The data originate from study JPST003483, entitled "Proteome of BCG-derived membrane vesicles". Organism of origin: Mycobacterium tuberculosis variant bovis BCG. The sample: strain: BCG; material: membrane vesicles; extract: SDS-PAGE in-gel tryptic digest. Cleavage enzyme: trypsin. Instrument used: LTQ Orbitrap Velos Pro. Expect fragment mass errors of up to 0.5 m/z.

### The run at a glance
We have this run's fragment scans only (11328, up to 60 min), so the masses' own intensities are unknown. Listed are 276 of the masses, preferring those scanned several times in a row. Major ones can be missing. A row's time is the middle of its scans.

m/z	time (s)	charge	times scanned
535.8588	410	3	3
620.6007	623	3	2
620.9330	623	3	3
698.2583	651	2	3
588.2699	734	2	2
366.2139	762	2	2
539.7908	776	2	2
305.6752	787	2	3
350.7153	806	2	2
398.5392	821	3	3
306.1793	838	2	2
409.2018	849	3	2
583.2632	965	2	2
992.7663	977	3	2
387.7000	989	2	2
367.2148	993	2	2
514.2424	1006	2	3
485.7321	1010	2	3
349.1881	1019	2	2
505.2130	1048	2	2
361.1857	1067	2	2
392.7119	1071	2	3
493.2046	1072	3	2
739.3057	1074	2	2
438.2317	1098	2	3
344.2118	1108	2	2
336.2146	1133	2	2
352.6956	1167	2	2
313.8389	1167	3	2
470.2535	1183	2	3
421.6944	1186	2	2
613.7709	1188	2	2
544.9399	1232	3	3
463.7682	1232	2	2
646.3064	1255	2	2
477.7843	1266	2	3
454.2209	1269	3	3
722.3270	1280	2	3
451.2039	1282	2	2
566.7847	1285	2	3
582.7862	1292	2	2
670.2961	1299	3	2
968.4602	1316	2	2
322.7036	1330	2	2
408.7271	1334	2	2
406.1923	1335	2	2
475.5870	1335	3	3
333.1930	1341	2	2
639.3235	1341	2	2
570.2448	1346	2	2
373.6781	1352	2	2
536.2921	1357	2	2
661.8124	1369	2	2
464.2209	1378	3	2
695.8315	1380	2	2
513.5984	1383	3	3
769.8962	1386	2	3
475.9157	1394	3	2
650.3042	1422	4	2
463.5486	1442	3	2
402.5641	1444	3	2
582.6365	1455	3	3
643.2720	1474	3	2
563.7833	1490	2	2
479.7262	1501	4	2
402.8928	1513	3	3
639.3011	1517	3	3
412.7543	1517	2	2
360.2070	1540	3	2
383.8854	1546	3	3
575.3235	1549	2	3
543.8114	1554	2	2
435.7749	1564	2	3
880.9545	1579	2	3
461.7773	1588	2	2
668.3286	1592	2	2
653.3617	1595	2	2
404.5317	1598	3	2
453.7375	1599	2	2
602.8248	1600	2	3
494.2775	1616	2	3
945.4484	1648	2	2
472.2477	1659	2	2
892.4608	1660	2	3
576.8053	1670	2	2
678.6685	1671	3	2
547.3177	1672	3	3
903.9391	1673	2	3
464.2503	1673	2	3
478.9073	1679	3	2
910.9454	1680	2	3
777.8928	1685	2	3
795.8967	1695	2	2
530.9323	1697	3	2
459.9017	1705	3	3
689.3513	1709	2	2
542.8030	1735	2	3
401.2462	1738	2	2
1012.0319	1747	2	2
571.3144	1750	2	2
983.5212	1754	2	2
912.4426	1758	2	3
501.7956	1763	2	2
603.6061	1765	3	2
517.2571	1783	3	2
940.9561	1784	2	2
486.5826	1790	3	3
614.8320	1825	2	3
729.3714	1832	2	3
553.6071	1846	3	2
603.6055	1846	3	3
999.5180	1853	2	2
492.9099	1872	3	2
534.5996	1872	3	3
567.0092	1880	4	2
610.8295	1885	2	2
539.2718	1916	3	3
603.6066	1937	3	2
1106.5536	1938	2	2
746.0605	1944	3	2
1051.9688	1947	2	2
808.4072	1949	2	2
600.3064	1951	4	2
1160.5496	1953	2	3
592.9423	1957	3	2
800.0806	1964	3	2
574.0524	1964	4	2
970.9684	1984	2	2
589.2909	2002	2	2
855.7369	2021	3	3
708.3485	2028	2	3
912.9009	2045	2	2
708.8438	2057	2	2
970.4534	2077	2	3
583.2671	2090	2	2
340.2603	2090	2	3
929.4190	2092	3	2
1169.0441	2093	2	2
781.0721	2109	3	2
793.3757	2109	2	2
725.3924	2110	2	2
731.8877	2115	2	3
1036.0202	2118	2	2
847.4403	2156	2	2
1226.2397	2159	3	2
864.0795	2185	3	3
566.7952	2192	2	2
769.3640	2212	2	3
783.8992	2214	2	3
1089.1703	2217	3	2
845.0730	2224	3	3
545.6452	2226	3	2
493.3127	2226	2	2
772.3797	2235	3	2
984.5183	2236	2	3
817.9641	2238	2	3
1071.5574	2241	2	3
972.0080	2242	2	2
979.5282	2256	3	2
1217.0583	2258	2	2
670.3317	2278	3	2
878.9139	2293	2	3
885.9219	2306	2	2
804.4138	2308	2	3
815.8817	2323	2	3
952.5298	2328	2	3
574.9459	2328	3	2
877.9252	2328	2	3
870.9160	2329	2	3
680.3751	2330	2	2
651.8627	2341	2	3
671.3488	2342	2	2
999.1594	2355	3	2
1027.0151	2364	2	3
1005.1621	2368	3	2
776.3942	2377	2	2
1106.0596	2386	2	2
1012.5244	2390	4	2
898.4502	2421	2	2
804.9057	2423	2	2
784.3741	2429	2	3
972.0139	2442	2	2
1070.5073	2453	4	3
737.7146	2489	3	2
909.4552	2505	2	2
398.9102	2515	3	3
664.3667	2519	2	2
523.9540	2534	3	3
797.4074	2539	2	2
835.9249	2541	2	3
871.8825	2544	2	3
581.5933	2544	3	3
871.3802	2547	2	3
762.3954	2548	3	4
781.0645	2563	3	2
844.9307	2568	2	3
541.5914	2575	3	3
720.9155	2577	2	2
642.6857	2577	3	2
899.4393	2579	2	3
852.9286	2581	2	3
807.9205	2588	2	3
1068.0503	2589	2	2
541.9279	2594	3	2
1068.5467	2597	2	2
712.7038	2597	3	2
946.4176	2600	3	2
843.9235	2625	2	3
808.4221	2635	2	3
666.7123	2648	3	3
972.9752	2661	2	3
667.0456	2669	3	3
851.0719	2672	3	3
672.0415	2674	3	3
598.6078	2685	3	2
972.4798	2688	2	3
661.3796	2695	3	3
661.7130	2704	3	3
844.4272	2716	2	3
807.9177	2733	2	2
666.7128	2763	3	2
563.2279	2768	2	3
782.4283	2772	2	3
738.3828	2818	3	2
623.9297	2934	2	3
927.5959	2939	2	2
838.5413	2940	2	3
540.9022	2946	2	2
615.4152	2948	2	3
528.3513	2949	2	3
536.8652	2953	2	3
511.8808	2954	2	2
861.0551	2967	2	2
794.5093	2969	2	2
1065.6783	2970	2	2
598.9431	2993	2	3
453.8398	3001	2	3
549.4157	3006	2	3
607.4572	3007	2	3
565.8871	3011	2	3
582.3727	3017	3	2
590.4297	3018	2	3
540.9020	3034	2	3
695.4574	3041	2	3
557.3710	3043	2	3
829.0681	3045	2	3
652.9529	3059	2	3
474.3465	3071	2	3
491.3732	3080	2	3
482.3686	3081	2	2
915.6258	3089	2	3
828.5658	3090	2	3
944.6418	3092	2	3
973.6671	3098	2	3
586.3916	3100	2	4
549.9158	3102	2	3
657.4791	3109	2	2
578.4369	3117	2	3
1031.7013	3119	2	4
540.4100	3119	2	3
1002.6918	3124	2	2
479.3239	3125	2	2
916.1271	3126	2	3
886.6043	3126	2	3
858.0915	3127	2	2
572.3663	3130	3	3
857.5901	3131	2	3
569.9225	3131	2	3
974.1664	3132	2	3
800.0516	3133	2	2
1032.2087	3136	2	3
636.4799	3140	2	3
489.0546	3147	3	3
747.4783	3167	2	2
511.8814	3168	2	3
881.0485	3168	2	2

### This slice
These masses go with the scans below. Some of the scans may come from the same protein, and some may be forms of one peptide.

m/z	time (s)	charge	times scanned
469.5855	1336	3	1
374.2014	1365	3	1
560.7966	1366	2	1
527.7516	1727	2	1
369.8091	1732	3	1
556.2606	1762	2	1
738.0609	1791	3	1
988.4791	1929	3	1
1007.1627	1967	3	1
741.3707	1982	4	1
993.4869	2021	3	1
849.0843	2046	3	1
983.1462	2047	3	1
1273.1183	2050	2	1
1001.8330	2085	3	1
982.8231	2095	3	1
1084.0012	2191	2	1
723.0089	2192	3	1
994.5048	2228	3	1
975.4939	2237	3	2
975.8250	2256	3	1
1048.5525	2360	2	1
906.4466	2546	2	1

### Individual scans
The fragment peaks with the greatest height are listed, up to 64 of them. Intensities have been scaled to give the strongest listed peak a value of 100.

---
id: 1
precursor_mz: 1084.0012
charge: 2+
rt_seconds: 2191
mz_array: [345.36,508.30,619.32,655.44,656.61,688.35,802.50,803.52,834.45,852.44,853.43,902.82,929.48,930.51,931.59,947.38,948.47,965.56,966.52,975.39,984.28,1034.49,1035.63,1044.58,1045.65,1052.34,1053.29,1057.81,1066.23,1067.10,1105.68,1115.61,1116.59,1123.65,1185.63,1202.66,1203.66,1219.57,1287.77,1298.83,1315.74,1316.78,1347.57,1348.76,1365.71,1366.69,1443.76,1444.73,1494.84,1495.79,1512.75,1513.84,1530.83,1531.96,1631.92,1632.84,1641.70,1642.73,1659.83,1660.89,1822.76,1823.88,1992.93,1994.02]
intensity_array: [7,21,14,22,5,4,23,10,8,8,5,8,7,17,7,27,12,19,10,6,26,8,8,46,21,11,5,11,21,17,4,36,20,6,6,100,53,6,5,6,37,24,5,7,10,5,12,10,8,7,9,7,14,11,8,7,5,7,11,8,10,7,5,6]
Top hit: EAYGDTSQLSANQFFYGLR 0.99
Source protein: Pyruvate carboxylase (cfiB, A0A045HFE3)
Peak identities: y3 = 345.36, y4 = 508.30, b6-H2O = 619.32, y5 = 655.44, y5 iso1 = 656.61, y6 = 802.50, y6 iso1 = 803.52, b8-H2O = 834.45, b8 = 852.44, b8 iso1 = 853.43, y7 = 930.51, y7 iso1 = 931.59, b9-H2O = 947.38, b9 = 965.56, b9 iso1 = 966.52, y17++ = 984.28, b10-H2O = 1034.49, y8 = 1044.58, y8 iso1 = 1045.65, b11-H2O = 1105.68, y9 = 1115.61, y9 iso1 = 1116.59, b11 = 1123.65, y10-NH3 = 1185.63, y10 = 1202.66, y10 iso1 = 1203.66, b12-H2O = 1219.57, y11-NH3 = 1298.83, y11 = 1315.74, y11 iso1 = 1316.78, b13-H2O = 1347.57, b13-NH3 = 1348.76, b13 = 1365.71, b13 iso1 = 1366.69, y12 = 1443.76, y12 iso1 = 1444.73, b14-H2O = 1494.84, b14 = 1512.75, y13 = 1530.83, y13 iso1 = 1531.96, y14 = 1631.92, y14 iso1 = 1632.84, b15-H2O = 1641.70, b15-NH3 = 1642.73, b15 = 1659.83, b15 iso1 = 1660.89, b16 = 1822.76, b16 iso1 = 1823.88, b18 = 1992.93, b18 iso1 = 1994.02

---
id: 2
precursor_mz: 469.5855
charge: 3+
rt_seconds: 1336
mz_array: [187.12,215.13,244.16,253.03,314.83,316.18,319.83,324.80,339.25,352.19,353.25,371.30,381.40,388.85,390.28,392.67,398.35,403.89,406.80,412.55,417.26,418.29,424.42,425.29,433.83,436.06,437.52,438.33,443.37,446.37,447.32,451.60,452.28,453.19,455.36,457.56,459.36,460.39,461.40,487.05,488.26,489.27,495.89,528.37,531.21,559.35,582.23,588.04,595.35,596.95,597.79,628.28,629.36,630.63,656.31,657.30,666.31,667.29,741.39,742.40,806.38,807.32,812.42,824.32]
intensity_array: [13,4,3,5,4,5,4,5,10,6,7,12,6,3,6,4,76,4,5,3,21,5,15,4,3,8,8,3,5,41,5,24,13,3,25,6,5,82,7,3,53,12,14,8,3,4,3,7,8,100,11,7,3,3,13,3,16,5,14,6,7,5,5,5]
Top hit: IVRM(+15.99)RSC(+57.02)AQAAK 0.99
Source protein: Transposase (CAB90_01040, A0A2I7W544)
Peak identities: b6-H2O++ = 371.30, y4 = 417.26, y4 iso1 = 418.29, y8++ = 446.37, b7++ = 460.39, y5 = 488.26, y5 iso1 = 489.27, b8++ = 495.89, b10++ = 595.35, b6-H2O = 741.39, b6-H2O iso1 = 742.40

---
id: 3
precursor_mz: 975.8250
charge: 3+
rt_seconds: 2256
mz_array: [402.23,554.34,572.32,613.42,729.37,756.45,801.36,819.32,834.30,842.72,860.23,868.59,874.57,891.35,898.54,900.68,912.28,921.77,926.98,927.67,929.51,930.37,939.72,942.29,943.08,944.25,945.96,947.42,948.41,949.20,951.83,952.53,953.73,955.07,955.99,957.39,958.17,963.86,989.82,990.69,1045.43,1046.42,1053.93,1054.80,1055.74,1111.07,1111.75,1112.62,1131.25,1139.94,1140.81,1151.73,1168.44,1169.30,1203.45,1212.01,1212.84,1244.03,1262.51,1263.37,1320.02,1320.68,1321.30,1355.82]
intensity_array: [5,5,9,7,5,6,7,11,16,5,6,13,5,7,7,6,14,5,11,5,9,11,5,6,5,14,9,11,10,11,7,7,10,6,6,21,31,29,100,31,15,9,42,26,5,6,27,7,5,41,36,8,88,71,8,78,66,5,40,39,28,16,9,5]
Top hit: AGSADTSGGDQPTLGVASLEVAVLDAN(+0.98)RPR 0.75
Source protein: Proteasome subunit alpha (prcA, P9WHU1), if the peptide is right
Peak identities: b5 = 402.23, b7-H2O = 572.32, y6 = 729.37, y14++ = 756.45, b10-H2O = 801.36, b10 = 819.32, y16++ or b19-H2O++ = 834.30, y17++ = 891.35, b11-NH3 = 930.37, b11 = 947.42, b21++ = 957.39, y19++ = 989.82, y20++ = 1053.93, y10 or y21++ = 1111.75, y22-H2O++ = 1131.25, y22++ = 1139.94, y23++ = 1168.44, y24++ = 1212.01, y25++ = 1262.51, y26++ = 1320.02, y27++ = 1355.82

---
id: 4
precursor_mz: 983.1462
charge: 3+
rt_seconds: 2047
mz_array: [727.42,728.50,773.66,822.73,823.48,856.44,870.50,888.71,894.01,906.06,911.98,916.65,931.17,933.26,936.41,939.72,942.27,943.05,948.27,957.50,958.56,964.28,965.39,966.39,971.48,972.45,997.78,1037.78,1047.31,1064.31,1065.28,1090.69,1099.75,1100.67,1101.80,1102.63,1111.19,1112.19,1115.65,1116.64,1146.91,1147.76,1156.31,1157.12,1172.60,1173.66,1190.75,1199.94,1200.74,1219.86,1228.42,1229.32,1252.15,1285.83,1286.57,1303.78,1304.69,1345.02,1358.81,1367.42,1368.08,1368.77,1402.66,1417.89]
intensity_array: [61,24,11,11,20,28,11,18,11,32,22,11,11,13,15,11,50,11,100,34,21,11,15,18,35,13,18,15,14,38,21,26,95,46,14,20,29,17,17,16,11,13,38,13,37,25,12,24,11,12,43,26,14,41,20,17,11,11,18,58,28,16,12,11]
Top hit: ITYDGSIADEPHFVVMGGTTEPIAN(+0.98)ALK 0.80
Source protein: Proteasome subunit alpha (prcA, P9WHU1), if the peptide is right
Peak identities: y7 = 727.42, y7 iso1 = 728.50, y8 = 856.44, b9 = 936.41, y18++ = 942.27, y9 = 957.50, y9 iso1 = 958.56, y20++ = 1064.31, y21++ = 1099.75, b21++ = 1111.19, y11 = 1115.65, y22++ = 1156.31, y12 = 1172.60, y12 iso1 = 1173.66, y24++ = 1228.42, y25++ = 1285.83, y13-NH3 = 1286.57, y13 = 1303.78, y13 iso1 = 1304.69, y26++ = 1367.42, y14 = 1402.66, y27++ = 1417.89

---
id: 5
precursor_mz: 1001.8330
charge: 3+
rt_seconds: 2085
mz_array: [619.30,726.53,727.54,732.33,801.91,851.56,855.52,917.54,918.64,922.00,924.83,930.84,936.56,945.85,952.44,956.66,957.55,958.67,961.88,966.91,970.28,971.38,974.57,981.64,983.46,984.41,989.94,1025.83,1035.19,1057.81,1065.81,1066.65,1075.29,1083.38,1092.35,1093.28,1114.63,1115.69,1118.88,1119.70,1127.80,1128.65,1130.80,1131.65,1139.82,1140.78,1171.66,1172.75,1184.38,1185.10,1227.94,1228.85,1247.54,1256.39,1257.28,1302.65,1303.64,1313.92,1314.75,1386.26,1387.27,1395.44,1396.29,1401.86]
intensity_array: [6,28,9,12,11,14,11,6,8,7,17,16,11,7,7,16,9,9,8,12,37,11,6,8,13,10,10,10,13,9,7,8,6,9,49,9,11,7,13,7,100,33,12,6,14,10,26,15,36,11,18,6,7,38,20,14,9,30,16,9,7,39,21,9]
Top hit: ITYDGSIADEPH(+57.02)FVVMGGTTEPIANALK 0.70
Source protein: Proteasome subunit alpha (prcA, P9WHU1), if the peptide is right
Peak identities: b6-H2O = 619.30, y7 = 726.53, y7 iso1 = 727.54, b7-H2O = 732.33, b14++ = 801.91, b15++ = 851.56, y8 = 855.52, y26+++ = 930.84, b9 = 936.56, y9 = 956.66, y9 iso1 = 957.55, y18++ = 970.28, y10 = 1057.81, b20++ = 1075.29, y20++ = 1092.35, y11 = 1114.63, y11 iso1 = 1115.69, y21++ = 1127.80, b21-H2O++ = 1130.80, b21++ = 1139.82, y12 = 1171.66, y12 iso1 = 1172.75, y22++ = 1184.38, y23++ = 1227.94, y24++ = 1256.39, y13 = 1302.65, y13 iso1 = 1303.64, y25++ = 1313.92, y26++ = 1395.44, y14 = 1401.86

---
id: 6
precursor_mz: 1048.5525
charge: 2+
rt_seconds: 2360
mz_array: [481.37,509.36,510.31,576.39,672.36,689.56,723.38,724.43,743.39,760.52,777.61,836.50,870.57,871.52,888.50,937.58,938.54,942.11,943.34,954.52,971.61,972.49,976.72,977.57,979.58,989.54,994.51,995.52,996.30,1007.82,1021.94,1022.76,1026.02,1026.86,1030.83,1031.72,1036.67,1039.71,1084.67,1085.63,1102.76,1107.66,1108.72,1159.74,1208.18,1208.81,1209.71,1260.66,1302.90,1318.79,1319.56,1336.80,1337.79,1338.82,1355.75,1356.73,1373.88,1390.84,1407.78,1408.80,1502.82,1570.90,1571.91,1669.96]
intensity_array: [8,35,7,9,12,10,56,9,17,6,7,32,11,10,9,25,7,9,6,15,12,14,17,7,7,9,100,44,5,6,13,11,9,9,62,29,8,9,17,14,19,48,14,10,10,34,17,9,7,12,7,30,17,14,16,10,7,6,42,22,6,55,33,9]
Top hit: QLANVYAQTLGTIFTEQAK 0.99
Source protein: Proteasome subunit alpha (prcA, P9WHU1)
Peak identities: b5-NH3 = 509.36, b5-NH3 iso1 = 510.31, y5 = 576.39, b6-NH3 = 672.36, b6 = 689.56, y6 = 723.38, y6 iso1 = 724.43, b7-NH3 = 743.39, b7 = 760.52, y7 = 836.50, b8-H2O = 870.57, b8 = 888.50, y8 = 937.58, y8 iso1 = 938.54, b9-H2O = 971.61, b9-NH3 = 972.49, b9 = 989.54, y9 = 994.51, y9 iso1 = 995.52, precursor-H2O++ = 1039.71, b10-H2O = 1084.67, b10 = 1102.76, y10 = 1107.66, y10 iso1 = 1108.72, b11 = 1159.74, y11 = 1208.81, y11 iso1 = 1209.71, b12 = 1260.66, y12-H2O = 1318.79, y12 = 1336.80, y12 iso1 = 1337.79, b13-H2O = 1355.75, b13 = 1373.88, y13-NH3 = 1390.84, y13 = 1407.78, y13 iso1 = 1408.80, b14-H2O = 1502.82, y14 = 1570.90, y14 iso1 = 1571.91, y15 = 1669.96

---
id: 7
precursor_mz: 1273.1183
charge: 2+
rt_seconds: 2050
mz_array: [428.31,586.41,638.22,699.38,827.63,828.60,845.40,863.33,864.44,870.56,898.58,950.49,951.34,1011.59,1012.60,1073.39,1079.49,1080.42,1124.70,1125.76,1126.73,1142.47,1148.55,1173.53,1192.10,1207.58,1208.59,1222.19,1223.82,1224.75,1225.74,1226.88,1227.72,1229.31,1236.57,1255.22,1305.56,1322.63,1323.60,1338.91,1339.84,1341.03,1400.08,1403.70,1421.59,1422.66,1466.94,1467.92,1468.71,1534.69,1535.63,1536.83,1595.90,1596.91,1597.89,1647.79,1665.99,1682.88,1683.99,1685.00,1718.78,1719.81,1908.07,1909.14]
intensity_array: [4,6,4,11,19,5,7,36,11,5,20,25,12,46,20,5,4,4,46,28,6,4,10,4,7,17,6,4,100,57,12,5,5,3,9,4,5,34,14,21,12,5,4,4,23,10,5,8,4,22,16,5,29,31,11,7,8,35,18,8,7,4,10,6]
Top hit: RITGSALQALLVDQESPQSDGESSG 0.99
Source protein: Proteasome subunit alpha (prcA, P9WHU1)
Peak identities: b4 = 428.31, b6 = 586.41, y7 = 638.22, b7 = 699.38, b8 = 827.63, b8 iso1 = 828.60, y9-H2O = 845.40, y9 = 863.33, y9 iso1 = 864.44, a9 = 870.56, b9 = 898.58, y10 = 950.49, y10 iso1 = 951.34, b10 = 1011.59, b10 iso1 = 1012.60, y11 = 1079.49, b11 = 1124.70, b11 iso1 = 1125.76, b22++ = 1148.55, b23++ = 1192.10, y12 = 1207.58, y12 iso1 = 1208.59, b12 = 1223.82, b12 iso1 = 1224.75, y13-NH3 = 1305.56, y13 = 1322.63, y13 iso1 = 1323.60, b13 = 1338.91, b13 iso1 = 1339.84, y14-H2O = 1403.70, y14 = 1421.59, y14 iso1 = 1422.66, b14 = 1466.94, y15 = 1534.69, y15 iso1 = 1535.63, b15 = 1595.90, b15 iso1 = 1596.91, y16 = 1647.79, b16-NH3 = 1665.99, b16 = 1682.88, b16 iso1 = 1683.99, y17 = 1718.78, y17 iso1 = 1719.81, b18 = 1908.07, b18 iso1 = 1909.14

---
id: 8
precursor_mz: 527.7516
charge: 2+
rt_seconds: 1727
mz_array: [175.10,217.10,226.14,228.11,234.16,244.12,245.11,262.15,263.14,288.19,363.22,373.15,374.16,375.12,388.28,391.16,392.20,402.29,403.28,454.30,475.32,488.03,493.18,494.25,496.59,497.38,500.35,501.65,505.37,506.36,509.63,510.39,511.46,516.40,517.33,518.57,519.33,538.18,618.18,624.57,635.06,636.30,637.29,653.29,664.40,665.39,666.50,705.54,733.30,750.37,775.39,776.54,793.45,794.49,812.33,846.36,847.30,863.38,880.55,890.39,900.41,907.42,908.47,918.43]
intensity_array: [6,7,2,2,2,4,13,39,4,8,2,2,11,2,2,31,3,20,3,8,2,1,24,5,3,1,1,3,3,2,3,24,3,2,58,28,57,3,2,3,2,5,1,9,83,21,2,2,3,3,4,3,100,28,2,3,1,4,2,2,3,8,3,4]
Top hit: FNEFDNLR 0.99
Source protein: Proteasome subunit alpha (prcA, P9WHU1)
Peak identities: y1 = 175.10, b2-H2O = 244.12, b2-NH3 = 245.11, b2 = 262.15, y2 = 288.19, b3-NH3 = 374.16, b3-NH3 iso1 = 375.12, b3 = 391.16, b3 iso1 = 392.20, y3 = 402.29, y3 iso1 = 403.28, y7++ = 454.30, y4 = 517.33, b4 = 538.18, b5-NH3 = 636.30, b5-NH3 iso1 = 637.29, b5 = 653.29, y5 = 664.40, y5 iso1 = 665.39, b6-NH3 = 750.37, y6-H2O = 775.39, y6 = 793.45, y6 iso1 = 794.49, b7-NH3 = 863.38, y7-NH3 = 890.39, y7 = 907.42, y7 iso1 = 908.47

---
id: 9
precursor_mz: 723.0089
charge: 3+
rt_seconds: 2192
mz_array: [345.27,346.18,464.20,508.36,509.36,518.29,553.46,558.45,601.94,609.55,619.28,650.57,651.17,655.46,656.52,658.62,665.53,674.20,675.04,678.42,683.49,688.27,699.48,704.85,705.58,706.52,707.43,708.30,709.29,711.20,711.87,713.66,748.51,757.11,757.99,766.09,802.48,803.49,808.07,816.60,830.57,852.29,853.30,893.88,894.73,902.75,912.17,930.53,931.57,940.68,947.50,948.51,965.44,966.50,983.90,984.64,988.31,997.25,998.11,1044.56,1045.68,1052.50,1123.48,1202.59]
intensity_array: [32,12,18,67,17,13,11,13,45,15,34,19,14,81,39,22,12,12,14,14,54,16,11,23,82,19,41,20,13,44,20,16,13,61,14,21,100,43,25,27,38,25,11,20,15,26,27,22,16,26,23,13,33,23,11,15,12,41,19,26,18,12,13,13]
The same neutral mass as scan 1, in a different charge state and at about the same time. Shared peaks include that scan's b11, y3, y4, y5, y6, y7, y8 and y10.
Top hit: EAYGDTSQLSANQFFYGLR 0.99
Source protein: Pyruvate carboxylase (cfiB, A0A045HFE3)
Peak identities: y3 = 345.27, y4 = 508.36, y4 iso1 = 509.36, b11-H2O++ = 553.46, y9++ = 558.45, y10++ = 601.94, b12++ or b6-H2O = 619.28, y5 = 655.46, y5 iso1 = 656.52, y11++ = 658.62, b13++ = 683.49, b14++ = 757.11, y13++ = 766.09, y6 = 802.48, y6 iso1 = 803.49, y14++ = 816.60, b15++ = 830.57, b8 = 852.29, b8 iso1 = 853.30, y16++ = 902.75, b16++ = 912.17, y7 = 930.53, y7 iso1 = 931.57, b17++ = 940.68, b9-H2O = 947.50, b9-H2O iso1 = 948.51, b9 = 965.44, b9 iso1 = 966.50, b18++ = 997.25, y8 = 1044.56, y8 iso1 = 1045.68, b10 = 1052.50, b11 = 1123.48, y10 = 1202.59

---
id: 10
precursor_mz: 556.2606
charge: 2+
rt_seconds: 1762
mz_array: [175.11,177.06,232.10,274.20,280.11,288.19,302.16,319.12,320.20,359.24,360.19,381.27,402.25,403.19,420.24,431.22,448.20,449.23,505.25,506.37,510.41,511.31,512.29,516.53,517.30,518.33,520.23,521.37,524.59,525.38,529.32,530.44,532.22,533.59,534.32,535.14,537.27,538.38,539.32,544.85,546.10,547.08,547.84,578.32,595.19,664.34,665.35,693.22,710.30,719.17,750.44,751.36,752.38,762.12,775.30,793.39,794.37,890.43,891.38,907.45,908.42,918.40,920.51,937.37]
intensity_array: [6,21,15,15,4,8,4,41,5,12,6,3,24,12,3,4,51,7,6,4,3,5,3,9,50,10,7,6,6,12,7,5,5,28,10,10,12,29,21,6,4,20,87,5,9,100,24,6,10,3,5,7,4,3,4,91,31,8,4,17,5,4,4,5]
Compared with scan 8, this peptide measures about 57.02 Da heavier. The peaks in common include that scan's y1, y2, y3, y4, y5, y6 and y7. Moved by the same mass: scan 8's b2 to 319.12, b3 to 448.20, b4 to 595.19, b5 to 710.30.
Top hit: (+57.02)-FNEFDNLR 0.80
Source protein: Proteasome subunit alpha (prcA, P9WHU1), if the peptide is right
Peak identities: y1 = 175.11, a1 = 177.06, y2 = 288.19, b2-NH3 = 302.16, b2 = 319.12, y3 = 402.25, a3 = 420.24, b3-NH3 = 431.22, b3 = 448.20, b3 iso1 = 449.23, y4 = 517.30, y4 iso1 = 518.33, precursor-H2O++ = 547.08, b4-NH3 = 578.32, b4 = 595.19, y5 = 664.34, y5 iso1 = 665.35, b5-NH3 = 693.22, b5 = 710.30, y6-H2O = 775.30, y6 = 793.39, y6 iso1 = 794.37, y7-NH3 = 890.43, y7-NH3 iso1 = 891.38, y7 = 907.45, y7 iso1 = 908.42, b7 = 937.37

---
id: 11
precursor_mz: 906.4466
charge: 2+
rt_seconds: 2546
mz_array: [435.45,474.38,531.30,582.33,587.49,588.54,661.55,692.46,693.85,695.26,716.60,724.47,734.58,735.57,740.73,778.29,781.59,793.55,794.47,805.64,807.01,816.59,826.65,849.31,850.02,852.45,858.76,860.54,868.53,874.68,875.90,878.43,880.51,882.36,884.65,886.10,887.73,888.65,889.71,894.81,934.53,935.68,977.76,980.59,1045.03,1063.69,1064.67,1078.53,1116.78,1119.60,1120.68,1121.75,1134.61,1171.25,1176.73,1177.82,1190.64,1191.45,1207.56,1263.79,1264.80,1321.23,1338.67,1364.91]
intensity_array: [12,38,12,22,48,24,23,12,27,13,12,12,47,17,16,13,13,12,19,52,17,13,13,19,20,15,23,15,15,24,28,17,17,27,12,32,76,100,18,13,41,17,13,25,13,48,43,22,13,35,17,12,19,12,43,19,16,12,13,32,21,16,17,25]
Top hit: ETGC(+57.02)TSLEEAFLSIVR 0.99
Source protein: ABC transporter ATP-binding protein (CAB90_01881, A0A2I7W789)
Peak identities: y4 = 474.38, b5-H2O = 531.30, y5 = 587.49, y5 iso1 = 588.54, y6 = 734.58, y6 iso1 = 735.57, y7 = 805.64, b8 = 878.43, y8 = 934.53, y8 iso1 = 935.68, y9 = 1063.69, b10 = 1078.53, y10 = 1176.73, y10 iso1 = 1177.82, b11-H2O = 1207.56, y11 = 1263.79, y11 iso1 = 1264.80, b12 = 1338.67, y12 = 1364.91

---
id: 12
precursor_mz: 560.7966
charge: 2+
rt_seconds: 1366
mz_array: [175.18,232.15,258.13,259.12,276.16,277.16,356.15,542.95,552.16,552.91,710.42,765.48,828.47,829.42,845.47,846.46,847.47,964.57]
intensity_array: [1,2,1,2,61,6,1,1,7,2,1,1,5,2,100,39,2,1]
Top hit: RGGIQFADTR 0.90
Source protein: Proteasome subunit alpha (prcA, P9WHU1)
Peak identities: y1 = 175.18, y2 = 276.16, b8-NH3 = 828.47, b8-NH3 iso1 = 829.42, b8 = 845.47, b8 iso1 = 846.46

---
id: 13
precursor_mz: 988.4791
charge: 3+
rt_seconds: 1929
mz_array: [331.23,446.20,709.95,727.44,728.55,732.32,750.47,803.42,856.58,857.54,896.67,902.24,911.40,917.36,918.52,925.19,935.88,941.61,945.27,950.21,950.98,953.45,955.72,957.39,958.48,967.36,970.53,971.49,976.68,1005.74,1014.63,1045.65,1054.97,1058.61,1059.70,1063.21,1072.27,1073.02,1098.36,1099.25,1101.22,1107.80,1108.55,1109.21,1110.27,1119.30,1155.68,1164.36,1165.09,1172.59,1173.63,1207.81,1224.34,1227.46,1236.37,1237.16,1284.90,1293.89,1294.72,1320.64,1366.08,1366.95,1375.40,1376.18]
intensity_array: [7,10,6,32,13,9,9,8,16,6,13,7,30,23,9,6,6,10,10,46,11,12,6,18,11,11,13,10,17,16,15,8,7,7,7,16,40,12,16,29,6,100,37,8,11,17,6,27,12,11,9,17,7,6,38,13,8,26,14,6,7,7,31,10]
Top hit: ITYDGSIADEPHFVVM(+15.99)GGTTEPIAN(+0.98)ALK 0.95
Source protein: Proteasome subunit alpha (prcA, P9WHU1)
Peak identities: y3 = 331.23, y4 = 446.20, y14++ = 709.95, y7 = 727.44, y7 iso1 = 728.55, b7-H2O = 732.32, b7 = 750.47, b8-H2O = 803.42, y8 = 856.58, y8 iso1 = 857.54, b16++ = 896.67, y26+++ = 917.36, b17++ = 925.19, y18++ = 950.21, b18++ = 953.45, y9 = 957.39, y9 iso1 = 958.48, y19-H2O++ = 1005.74, y19++ = 1014.63, b20-H2O++ = 1045.65, b20++ = 1054.97, y10 = 1058.61, y20-H2O++ = 1063.21, y20++ = 1072.27, y21++ = 1107.80, b21-H2O++ = 1110.27, b21++ = 1119.30, y22++ = 1164.36, y12 = 1172.59, y12 iso1 = 1173.63, y23++ = 1207.81, b23++ = 1224.34, y24++ = 1236.37, y25++ = 1293.89, y26-H2O++ = 1366.08, y26++ = 1375.40

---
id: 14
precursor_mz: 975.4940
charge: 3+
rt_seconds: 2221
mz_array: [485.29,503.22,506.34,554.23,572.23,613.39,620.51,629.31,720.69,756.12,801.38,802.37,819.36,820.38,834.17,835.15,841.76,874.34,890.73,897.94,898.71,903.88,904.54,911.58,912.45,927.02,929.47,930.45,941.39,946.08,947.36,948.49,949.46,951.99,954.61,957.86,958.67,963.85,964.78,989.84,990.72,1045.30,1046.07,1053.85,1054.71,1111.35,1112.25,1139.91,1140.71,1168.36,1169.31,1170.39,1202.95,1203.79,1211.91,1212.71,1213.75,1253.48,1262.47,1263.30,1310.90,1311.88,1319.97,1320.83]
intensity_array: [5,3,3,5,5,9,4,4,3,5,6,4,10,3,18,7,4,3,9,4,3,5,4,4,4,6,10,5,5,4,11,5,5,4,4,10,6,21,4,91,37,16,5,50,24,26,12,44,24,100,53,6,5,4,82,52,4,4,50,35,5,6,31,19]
Top hit: AGSADTSGGDQPTLGVASLEVAVLDANRPR 0.99
Source protein: Proteasome subunit alpha (prcA, P9WHU1)
Peak identities: b6-H2O = 485.29, b6 = 503.22, b7-H2O = 572.23, y5 = 613.39, b8-H2O = 629.31, b10-H2O = 801.38, b10-H2O iso1 = 802.37, b10 = 819.36, b10 iso1 = 820.38, y16++ = 834.17, y17++ = 890.73, b11-H2O = 929.47, b11 = 947.36, b21++ = 957.86, y19++ = 989.84, y20++ = 1053.85, y21++ = 1111.35, y22++ = 1139.91, y23++ = 1168.36, y24++ = 1211.91, y25++ = 1262.47, y26++ = 1319.97

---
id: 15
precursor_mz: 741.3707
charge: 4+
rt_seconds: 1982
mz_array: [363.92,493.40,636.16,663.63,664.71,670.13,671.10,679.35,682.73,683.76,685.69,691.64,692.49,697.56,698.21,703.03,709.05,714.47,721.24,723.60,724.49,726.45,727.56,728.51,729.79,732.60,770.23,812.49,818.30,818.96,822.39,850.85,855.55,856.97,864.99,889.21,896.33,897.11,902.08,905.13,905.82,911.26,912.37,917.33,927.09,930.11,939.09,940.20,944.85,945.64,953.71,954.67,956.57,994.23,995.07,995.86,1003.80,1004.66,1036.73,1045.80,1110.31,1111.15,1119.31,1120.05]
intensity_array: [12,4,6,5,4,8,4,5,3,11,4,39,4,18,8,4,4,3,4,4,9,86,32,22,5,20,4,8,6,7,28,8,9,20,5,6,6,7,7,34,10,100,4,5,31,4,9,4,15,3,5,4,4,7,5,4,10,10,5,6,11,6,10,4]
Top hit: ITYDGSIADEPHFVVM(+15.99)GGTTEPIANALK 0.90
Source protein: Proteasome subunit alpha (prcA, P9WHU1)
Peak identities: y7++ = 363.92, b4 = 493.40, y7 = 726.45, y7 iso1 = 727.56, y8 = 855.55, y9 = 956.57, b19++ = 1003.80, b21-H2O++ = 1110.31, b21++ = 1119.31

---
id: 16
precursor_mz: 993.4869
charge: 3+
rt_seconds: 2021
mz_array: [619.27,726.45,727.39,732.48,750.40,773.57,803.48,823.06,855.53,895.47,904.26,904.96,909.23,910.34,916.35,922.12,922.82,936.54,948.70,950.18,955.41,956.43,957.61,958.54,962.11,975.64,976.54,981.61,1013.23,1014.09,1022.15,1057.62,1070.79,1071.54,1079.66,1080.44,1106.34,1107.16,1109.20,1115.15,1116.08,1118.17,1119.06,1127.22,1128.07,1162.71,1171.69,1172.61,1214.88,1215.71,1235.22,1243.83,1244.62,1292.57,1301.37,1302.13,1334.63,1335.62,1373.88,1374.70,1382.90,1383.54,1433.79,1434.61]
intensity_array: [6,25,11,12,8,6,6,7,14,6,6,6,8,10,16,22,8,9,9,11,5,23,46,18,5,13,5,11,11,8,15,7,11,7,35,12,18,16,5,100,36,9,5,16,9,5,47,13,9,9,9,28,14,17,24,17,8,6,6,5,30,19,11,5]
Compared with scan 15, the neutral mass is about 15.99 Da heavier. Recurring here: that scan's y7, y8 and y9. Shifted by that mass, divided by the ion's charge: that scan's b21++ to 1127.22.
Top hit: ITYDGSIADEPHFVVM(+31.99)GGTTEPIANALK 0.90
Source protein: Proteasome subunit alpha (prcA, P9WHU1)
Peak identities: b6-H2O = 619.27, y7 = 726.45, y7 iso1 = 727.39, b7 = 750.40, b14++ = 773.57, b8-H2O = 803.48, b15++ = 823.06, y8 = 855.53, b16-H2O++ = 895.47, y17++ = 909.23, b9 = 936.54, y18-H2O++ = 948.70, y9 = 956.43, y18++ = 957.61, y19++ = 1022.15, y10 = 1057.62, y20++ = 1079.66, y21++ = 1115.15, b21-H2O++ = 1118.17, b21++ = 1127.22, y12 = 1171.69, y12 iso1 = 1172.61, y24++ = 1243.83, y25++ = 1301.37, y13 = 1334.63, y13 iso1 = 1335.62, y26++ = 1382.90, y14 = 1433.79, y14 iso1 = 1434.61

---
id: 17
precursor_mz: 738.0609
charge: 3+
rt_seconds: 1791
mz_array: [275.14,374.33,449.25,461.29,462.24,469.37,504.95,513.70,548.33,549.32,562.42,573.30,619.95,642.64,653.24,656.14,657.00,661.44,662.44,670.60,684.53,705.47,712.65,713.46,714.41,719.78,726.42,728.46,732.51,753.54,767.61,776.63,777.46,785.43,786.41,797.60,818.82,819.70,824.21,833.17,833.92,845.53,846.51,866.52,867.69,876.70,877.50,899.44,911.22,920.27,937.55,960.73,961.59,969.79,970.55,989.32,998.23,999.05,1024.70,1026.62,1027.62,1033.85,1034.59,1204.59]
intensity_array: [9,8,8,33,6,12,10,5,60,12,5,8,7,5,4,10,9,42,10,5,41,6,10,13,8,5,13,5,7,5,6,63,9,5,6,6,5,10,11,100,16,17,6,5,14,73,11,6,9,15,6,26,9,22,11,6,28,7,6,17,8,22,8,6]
Top hit: GAARPTAQLAADDEIALSSVGAK 0.99
Source protein: Pyruvate carboxylase (cfiB, A0A045HFE3)
Peak identities: y3 = 275.14, y4 = 374.33, y5 = 461.29, y5 iso1 = 462.24, b10++ = 469.37, b11++ = 504.95, y6 = 548.33, y6 iso1 = 549.32, b12++ = 562.42, b13++ = 619.95, y7 = 661.44, y7 iso1 = 662.44, b14++ = 684.53, b8 = 753.54, b16++ = 776.63, y16-H2O++ = 785.43, b17-H2O++ = 824.21, b17++ = 833.17, y9 = 845.53, y9 iso1 = 846.51, b9 = 866.52, b18-H2O++ = 867.69, b18++ = 876.70, b19-H2O++ = 911.22, b19++ or y19-H2O++ = 920.27, b10 = 937.55, b20-H2O++ = 960.73, b20++ = 969.79, b21++ or y20-H2O++ = 998.23, b22-H2O++ = 1024.70, b22++ or y21-H2O++ = 1033.85, y12 = 1204.59

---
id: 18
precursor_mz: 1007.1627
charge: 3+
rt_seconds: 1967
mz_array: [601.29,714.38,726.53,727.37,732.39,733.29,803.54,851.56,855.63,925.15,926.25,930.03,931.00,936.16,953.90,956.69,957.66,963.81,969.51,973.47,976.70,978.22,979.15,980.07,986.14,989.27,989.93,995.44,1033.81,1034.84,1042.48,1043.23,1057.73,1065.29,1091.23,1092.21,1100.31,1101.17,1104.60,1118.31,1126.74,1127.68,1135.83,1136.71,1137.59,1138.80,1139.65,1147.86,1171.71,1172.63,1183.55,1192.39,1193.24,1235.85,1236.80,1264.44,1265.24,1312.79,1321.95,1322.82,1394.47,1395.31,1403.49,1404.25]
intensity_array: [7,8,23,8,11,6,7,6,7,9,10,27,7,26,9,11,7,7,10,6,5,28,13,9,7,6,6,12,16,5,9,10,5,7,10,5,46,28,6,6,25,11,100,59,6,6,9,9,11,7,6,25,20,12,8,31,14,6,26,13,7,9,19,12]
Relative to scan 15, this peptide measures about 57.01 Da heavier. Shared peaks include that scan's y7, y8 and y9. Shifted by that mass, divided by the ion's charge: that scan's b21++ to 1147.86.
Top hit: ITYDGSIADEPH(+57.02)FVVM(+15.99)GGTTEPIANALK 0.65
Source protein: Proteasome subunit alpha (prcA, P9WHU1), if the peptide is right
Peak identities: y7 = 726.53, y7 iso1 = 727.37, b7-H2O = 732.39, b7-H2O iso1 = 733.29, b8-H2O = 803.54, b15++ = 851.56, y8 = 855.63, b16++ = 925.15, b17++ = 953.90, y9 = 956.69, y9 iso1 = 957.66, y18++ = 978.22, y19-H2O++ = 1033.81, y19++ = 1042.48, y10 = 1057.73, y20-H2O++ = 1091.23, y20++ = 1100.31, y21-H2O++ = 1126.74, y21++ = 1135.83, b21++ = 1147.86, y12 = 1171.71, y12 iso1 = 1172.63, y22++ = 1192.39, y23++ = 1235.85, y24++ = 1264.44, y25++ = 1321.95, y26++ = 1403.49

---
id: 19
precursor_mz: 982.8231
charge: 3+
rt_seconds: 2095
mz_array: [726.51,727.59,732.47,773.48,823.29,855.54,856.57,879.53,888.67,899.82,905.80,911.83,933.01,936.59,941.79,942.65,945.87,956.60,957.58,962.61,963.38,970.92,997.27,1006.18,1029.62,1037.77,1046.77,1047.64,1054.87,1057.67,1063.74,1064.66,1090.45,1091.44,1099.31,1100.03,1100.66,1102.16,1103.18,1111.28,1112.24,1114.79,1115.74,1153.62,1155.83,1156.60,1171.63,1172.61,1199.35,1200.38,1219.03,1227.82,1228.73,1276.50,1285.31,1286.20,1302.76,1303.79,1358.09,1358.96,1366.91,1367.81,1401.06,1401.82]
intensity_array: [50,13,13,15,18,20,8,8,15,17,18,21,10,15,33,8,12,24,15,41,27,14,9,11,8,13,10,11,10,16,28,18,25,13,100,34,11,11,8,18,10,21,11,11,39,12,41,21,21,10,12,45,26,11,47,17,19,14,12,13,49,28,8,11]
Compared with scan 15, the neutral mass is about 16.01 Da lighter. Shared peaks include scan 15's y7, y8 and y9. Shifted by that mass, divided by the ion's charge: that scan's b21++ to 1111.28.
Top hit: ITYDGSIADEPHFVVMGGTTEPIANALK 0.99
Source protein: Proteasome subunit alpha (prcA, P9WHU1)
Peak identities: y7 = 726.51, y7 iso1 = 727.59, b14++ = 773.48, y8 = 855.54, y8 iso1 = 856.57, b16++ = 888.67, b18-H2O++ or b9 = 936.59, y18++ = 941.79, y9 = 956.60, y9 iso1 = 957.58, y19++ = 1006.18, b20++ = 1046.77, y10 = 1057.67, y20++ = 1063.74, y21++ = 1099.31, b21++ = 1111.28, y11 = 1114.79, y11 iso1 = 1115.74, y22++ = 1155.83, y12 = 1171.63, y12 iso1 = 1172.61, y23++ = 1199.35, y24++ = 1227.82, y25++ = 1285.31, y13 = 1302.76, y13 iso1 = 1303.79, y26++ = 1366.91, y14 = 1401.82

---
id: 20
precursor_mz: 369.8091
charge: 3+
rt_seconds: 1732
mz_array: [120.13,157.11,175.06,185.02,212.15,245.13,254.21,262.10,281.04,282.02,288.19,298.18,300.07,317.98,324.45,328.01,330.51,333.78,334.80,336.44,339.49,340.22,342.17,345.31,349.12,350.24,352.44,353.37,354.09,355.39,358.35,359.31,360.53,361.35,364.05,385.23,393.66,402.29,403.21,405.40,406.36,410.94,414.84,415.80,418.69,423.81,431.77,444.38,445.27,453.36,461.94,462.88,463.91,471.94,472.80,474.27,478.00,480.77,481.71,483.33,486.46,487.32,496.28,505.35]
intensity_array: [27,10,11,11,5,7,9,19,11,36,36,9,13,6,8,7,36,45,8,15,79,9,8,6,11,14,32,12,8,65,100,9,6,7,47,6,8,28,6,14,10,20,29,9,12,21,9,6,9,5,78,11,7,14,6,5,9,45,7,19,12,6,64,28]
Against scan 8, the neutral mass is about 52.92 Da heavier. Shared peaks include scan 8's b2, y1, y2 and y3. Moved by the same mass, divided by the ion's charge: that scan's y7++ to 480.77.
Top hit: FNEFDNLR plus an iron(III) ion in place of three protons (+52.911 Da), site not determined 0.90
Source protein: Proteasome subunit alpha (prcA, P9WHU1)
Peak identities: y1-H2O = 157.11, y1 = 175.06, b2-NH3 = 245.13, b2 = 262.10, y2 = 288.19, precursor-H2O+++ = 364.05, y3-NH3 = 385.23, y3 = 402.29, y3 iso1 = 403.21, b6++ = 410.94, y6++ = 423.81, y7++ = 480.77

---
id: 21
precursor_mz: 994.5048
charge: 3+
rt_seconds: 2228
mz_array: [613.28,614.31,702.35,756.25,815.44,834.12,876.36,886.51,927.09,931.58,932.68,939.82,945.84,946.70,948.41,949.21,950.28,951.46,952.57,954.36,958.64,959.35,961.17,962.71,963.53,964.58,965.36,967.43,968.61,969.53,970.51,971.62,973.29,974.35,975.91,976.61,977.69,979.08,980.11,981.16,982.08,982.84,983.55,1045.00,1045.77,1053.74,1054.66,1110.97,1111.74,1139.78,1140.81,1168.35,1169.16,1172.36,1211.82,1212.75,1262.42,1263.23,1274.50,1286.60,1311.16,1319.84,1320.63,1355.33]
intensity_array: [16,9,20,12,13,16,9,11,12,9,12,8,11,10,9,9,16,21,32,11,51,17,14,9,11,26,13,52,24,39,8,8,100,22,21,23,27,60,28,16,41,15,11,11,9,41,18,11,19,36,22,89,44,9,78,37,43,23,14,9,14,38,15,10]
Top hit: (+57.02)-AGSADTSGGDQPTLGVASLEVAVLDANRPR 0.30
Source protein: Proteasome subunit alpha (prcA, P9WHU1), if the peptide is right
Peak identities: y5 = 613.28, y5 iso1 = 614.31, b18++ = 815.44, y16++ = 834.12, b10 = 876.36, y20++ = 1053.74, y22++ = 1139.78, y23++ = 1168.35, y24++ = 1211.82, y25++ = 1262.42, y26++ = 1319.84, y27++ = 1355.33

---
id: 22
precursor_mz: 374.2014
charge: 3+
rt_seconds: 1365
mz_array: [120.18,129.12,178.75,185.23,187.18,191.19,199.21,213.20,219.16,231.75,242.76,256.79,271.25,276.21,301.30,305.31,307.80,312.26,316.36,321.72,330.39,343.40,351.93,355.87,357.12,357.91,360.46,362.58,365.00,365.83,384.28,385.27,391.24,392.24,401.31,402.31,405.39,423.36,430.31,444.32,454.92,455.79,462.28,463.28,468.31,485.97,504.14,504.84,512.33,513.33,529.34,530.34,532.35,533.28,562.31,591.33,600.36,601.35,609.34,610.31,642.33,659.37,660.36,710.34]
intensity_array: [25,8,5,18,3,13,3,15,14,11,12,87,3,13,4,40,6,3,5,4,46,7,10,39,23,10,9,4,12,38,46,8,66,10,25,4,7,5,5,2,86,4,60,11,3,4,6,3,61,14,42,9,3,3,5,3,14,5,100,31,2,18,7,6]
Top hit: RGGIQFADTR 0.99
Source protein: Proteasome subunit alpha (prcA, P9WHU1)
Peak identities: immonium F = 120.18, a1 = 129.12, y4++ = 231.75, b5++ = 256.79, b3 = 271.25, y2 = 276.21, y5++ = 305.31, b6++ = 330.39, b7++ = 365.83, b4 = 384.28, b4 iso1 = 385.27, y3 = 391.24, y3 iso1 = 392.24, b8++ = 423.36, y4-H2O = 444.32, y4 = 462.28, y4 iso1 = 463.28, b5 = 512.33, b5 iso1 = 513.33, y5-H2O = 591.33, y5 = 609.34, y5 iso1 = 610.31, b6-NH3 = 642.33, b6 = 659.37, b6 iso1 = 660.36

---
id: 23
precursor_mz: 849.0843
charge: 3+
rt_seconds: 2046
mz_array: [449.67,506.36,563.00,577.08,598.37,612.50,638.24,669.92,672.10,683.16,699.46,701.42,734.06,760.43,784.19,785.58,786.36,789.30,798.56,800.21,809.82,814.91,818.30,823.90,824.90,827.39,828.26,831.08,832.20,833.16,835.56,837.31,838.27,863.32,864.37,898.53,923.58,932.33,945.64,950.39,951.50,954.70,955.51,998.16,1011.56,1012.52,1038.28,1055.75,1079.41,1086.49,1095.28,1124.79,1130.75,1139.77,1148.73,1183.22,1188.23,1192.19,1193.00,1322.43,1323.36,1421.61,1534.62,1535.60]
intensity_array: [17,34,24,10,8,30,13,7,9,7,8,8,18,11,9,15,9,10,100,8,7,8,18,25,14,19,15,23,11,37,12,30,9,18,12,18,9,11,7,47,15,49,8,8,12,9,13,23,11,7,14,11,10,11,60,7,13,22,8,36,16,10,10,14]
The same neutral mass as scan 7, at another charge and at about the same time. The peaks in common include scan 7's b23++, y7, y9, y10, y11, y13, y14 and y15.
Top hit: RITGSALQALLVDQESPQSDGESSG 0.99
Source protein: Proteasome subunit alpha (prcA, P9WHU1)
Peak identities: b9++ = 449.67, b10++ = 506.36, b11++ = 563.00, b12++ = 612.50, y7 = 638.24, b13++ = 669.92, b7 = 699.46, b14++ = 734.06, b15++ = 798.56, b8 = 827.39, b16-H2O++ = 833.16, y9 = 863.32, y9 iso1 = 864.37, b9 = 898.53, y10-H2O = 932.33, b18-H2O++ = 945.64, y10 = 950.39, y10 iso1 = 951.50, b18++ = 954.70, b19++ = 998.16, b10 = 1011.56, b10 iso1 = 1012.52, b20++ = 1055.75, y11 = 1079.41, b11 = 1124.79, b22-H2O++ = 1139.77, b22++ = 1148.73, b23-H2O++ = 1183.22, b23++ = 1192.19, y13 = 1322.43, y13 iso1 = 1323.36, y14 = 1421.61, y15 = 1534.62

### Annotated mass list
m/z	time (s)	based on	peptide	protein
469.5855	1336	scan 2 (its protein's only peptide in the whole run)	IVRM(+15.99)RSC(+57.02)AQAAK	Transposase (A0A2I7W544) (rests on one peptide)
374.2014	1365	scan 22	RGGIQFADTR	prcA
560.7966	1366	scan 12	RGGIQFADTR	prcA
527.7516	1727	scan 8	FNEFDNLR	prcA
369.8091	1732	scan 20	FNEFDNLR and an iron(III) ion in place of three protons (+52.911 Da), position not fixed by the fragments	prcA
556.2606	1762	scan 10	(+57.02)-FNEFDNLR (uncertain)	prcA, if the peptide is right
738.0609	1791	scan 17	GAARPTAQLAADDEIALSSVGAK	cfiB
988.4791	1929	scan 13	ITYDGSIADEPHFVVM(+15.99)GGTTEPIAN(+0.98)ALK	prcA
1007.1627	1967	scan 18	ITYDGSIADEPH(+57.02)FVVM(+15.99)GGTTEPIANALK (uncertain)	prcA, if the peptide is right
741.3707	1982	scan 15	ITYDGSIADEPHFVVM(+15.99)GGTTEPIANALK	prcA
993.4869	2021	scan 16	ITYDGSIADEPHFVVM(+31.99)GGTTEPIANALK	prcA
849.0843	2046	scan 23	RITGSALQALLVDQESPQSDGESSG	prcA
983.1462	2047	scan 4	ITYDGSIADEPHFVVMGGTTEPIAN(+0.98)ALK (uncertain)	prcA, if the peptide is right
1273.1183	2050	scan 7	RITGSALQALLVDQESPQSDGESSG	prcA
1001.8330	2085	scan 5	ITYDGSIADEPH(+57.02)FVVMGGTTEPIANALK (uncertain)	prcA, if the peptide is right
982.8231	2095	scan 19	ITYDGSIADEPHFVVMGGTTEPIANALK	prcA
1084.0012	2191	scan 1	EAYGDTSQLSANQFFYGLR	cfiB
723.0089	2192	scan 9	EAYGDTSQLSANQFFYGLR	cfiB
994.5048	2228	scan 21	(+57.02)-AGSADTSGGDQPTLGVASLEVAVLDANRPR (only a guess)	prcA, if the peptide is right
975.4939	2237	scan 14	AGSADTSGGDQPTLGVASLEVAVLDANRPR	prcA
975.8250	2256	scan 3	AGSADTSGGDQPTLGVASLEVAVLDAN(+0.98)RPR (uncertain)	prcA, if the peptide is right
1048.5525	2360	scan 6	QLANVYAQTLGTIFTEQAK	prcA
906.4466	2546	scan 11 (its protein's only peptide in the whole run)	ETGC(+57.02)TSLEEAFLSIVR	ABC transporter ATP-binding protein (A0A2I7W789) (rests on one peptide)

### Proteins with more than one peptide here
- Scans 1, 9 and 17: 2 peptides of Pyruvate carboxylase (cfiB, A0A045HFE3). These scans cover residues 931-953 and 975-993 of its 1127 residues.
- Scans 6, 7, 8, 12, 13, 14, 15, 16, 19, 20, 22 and 23: 6 peptides of Proteasome subunit alpha (prcA, P9WHU1). These scans cover residues 68-85, 98-116, 141-168, 190-219 and 224-248 of its 248 residues. Scans 3, 4, 5, 10, 18 and 21 may belong here too.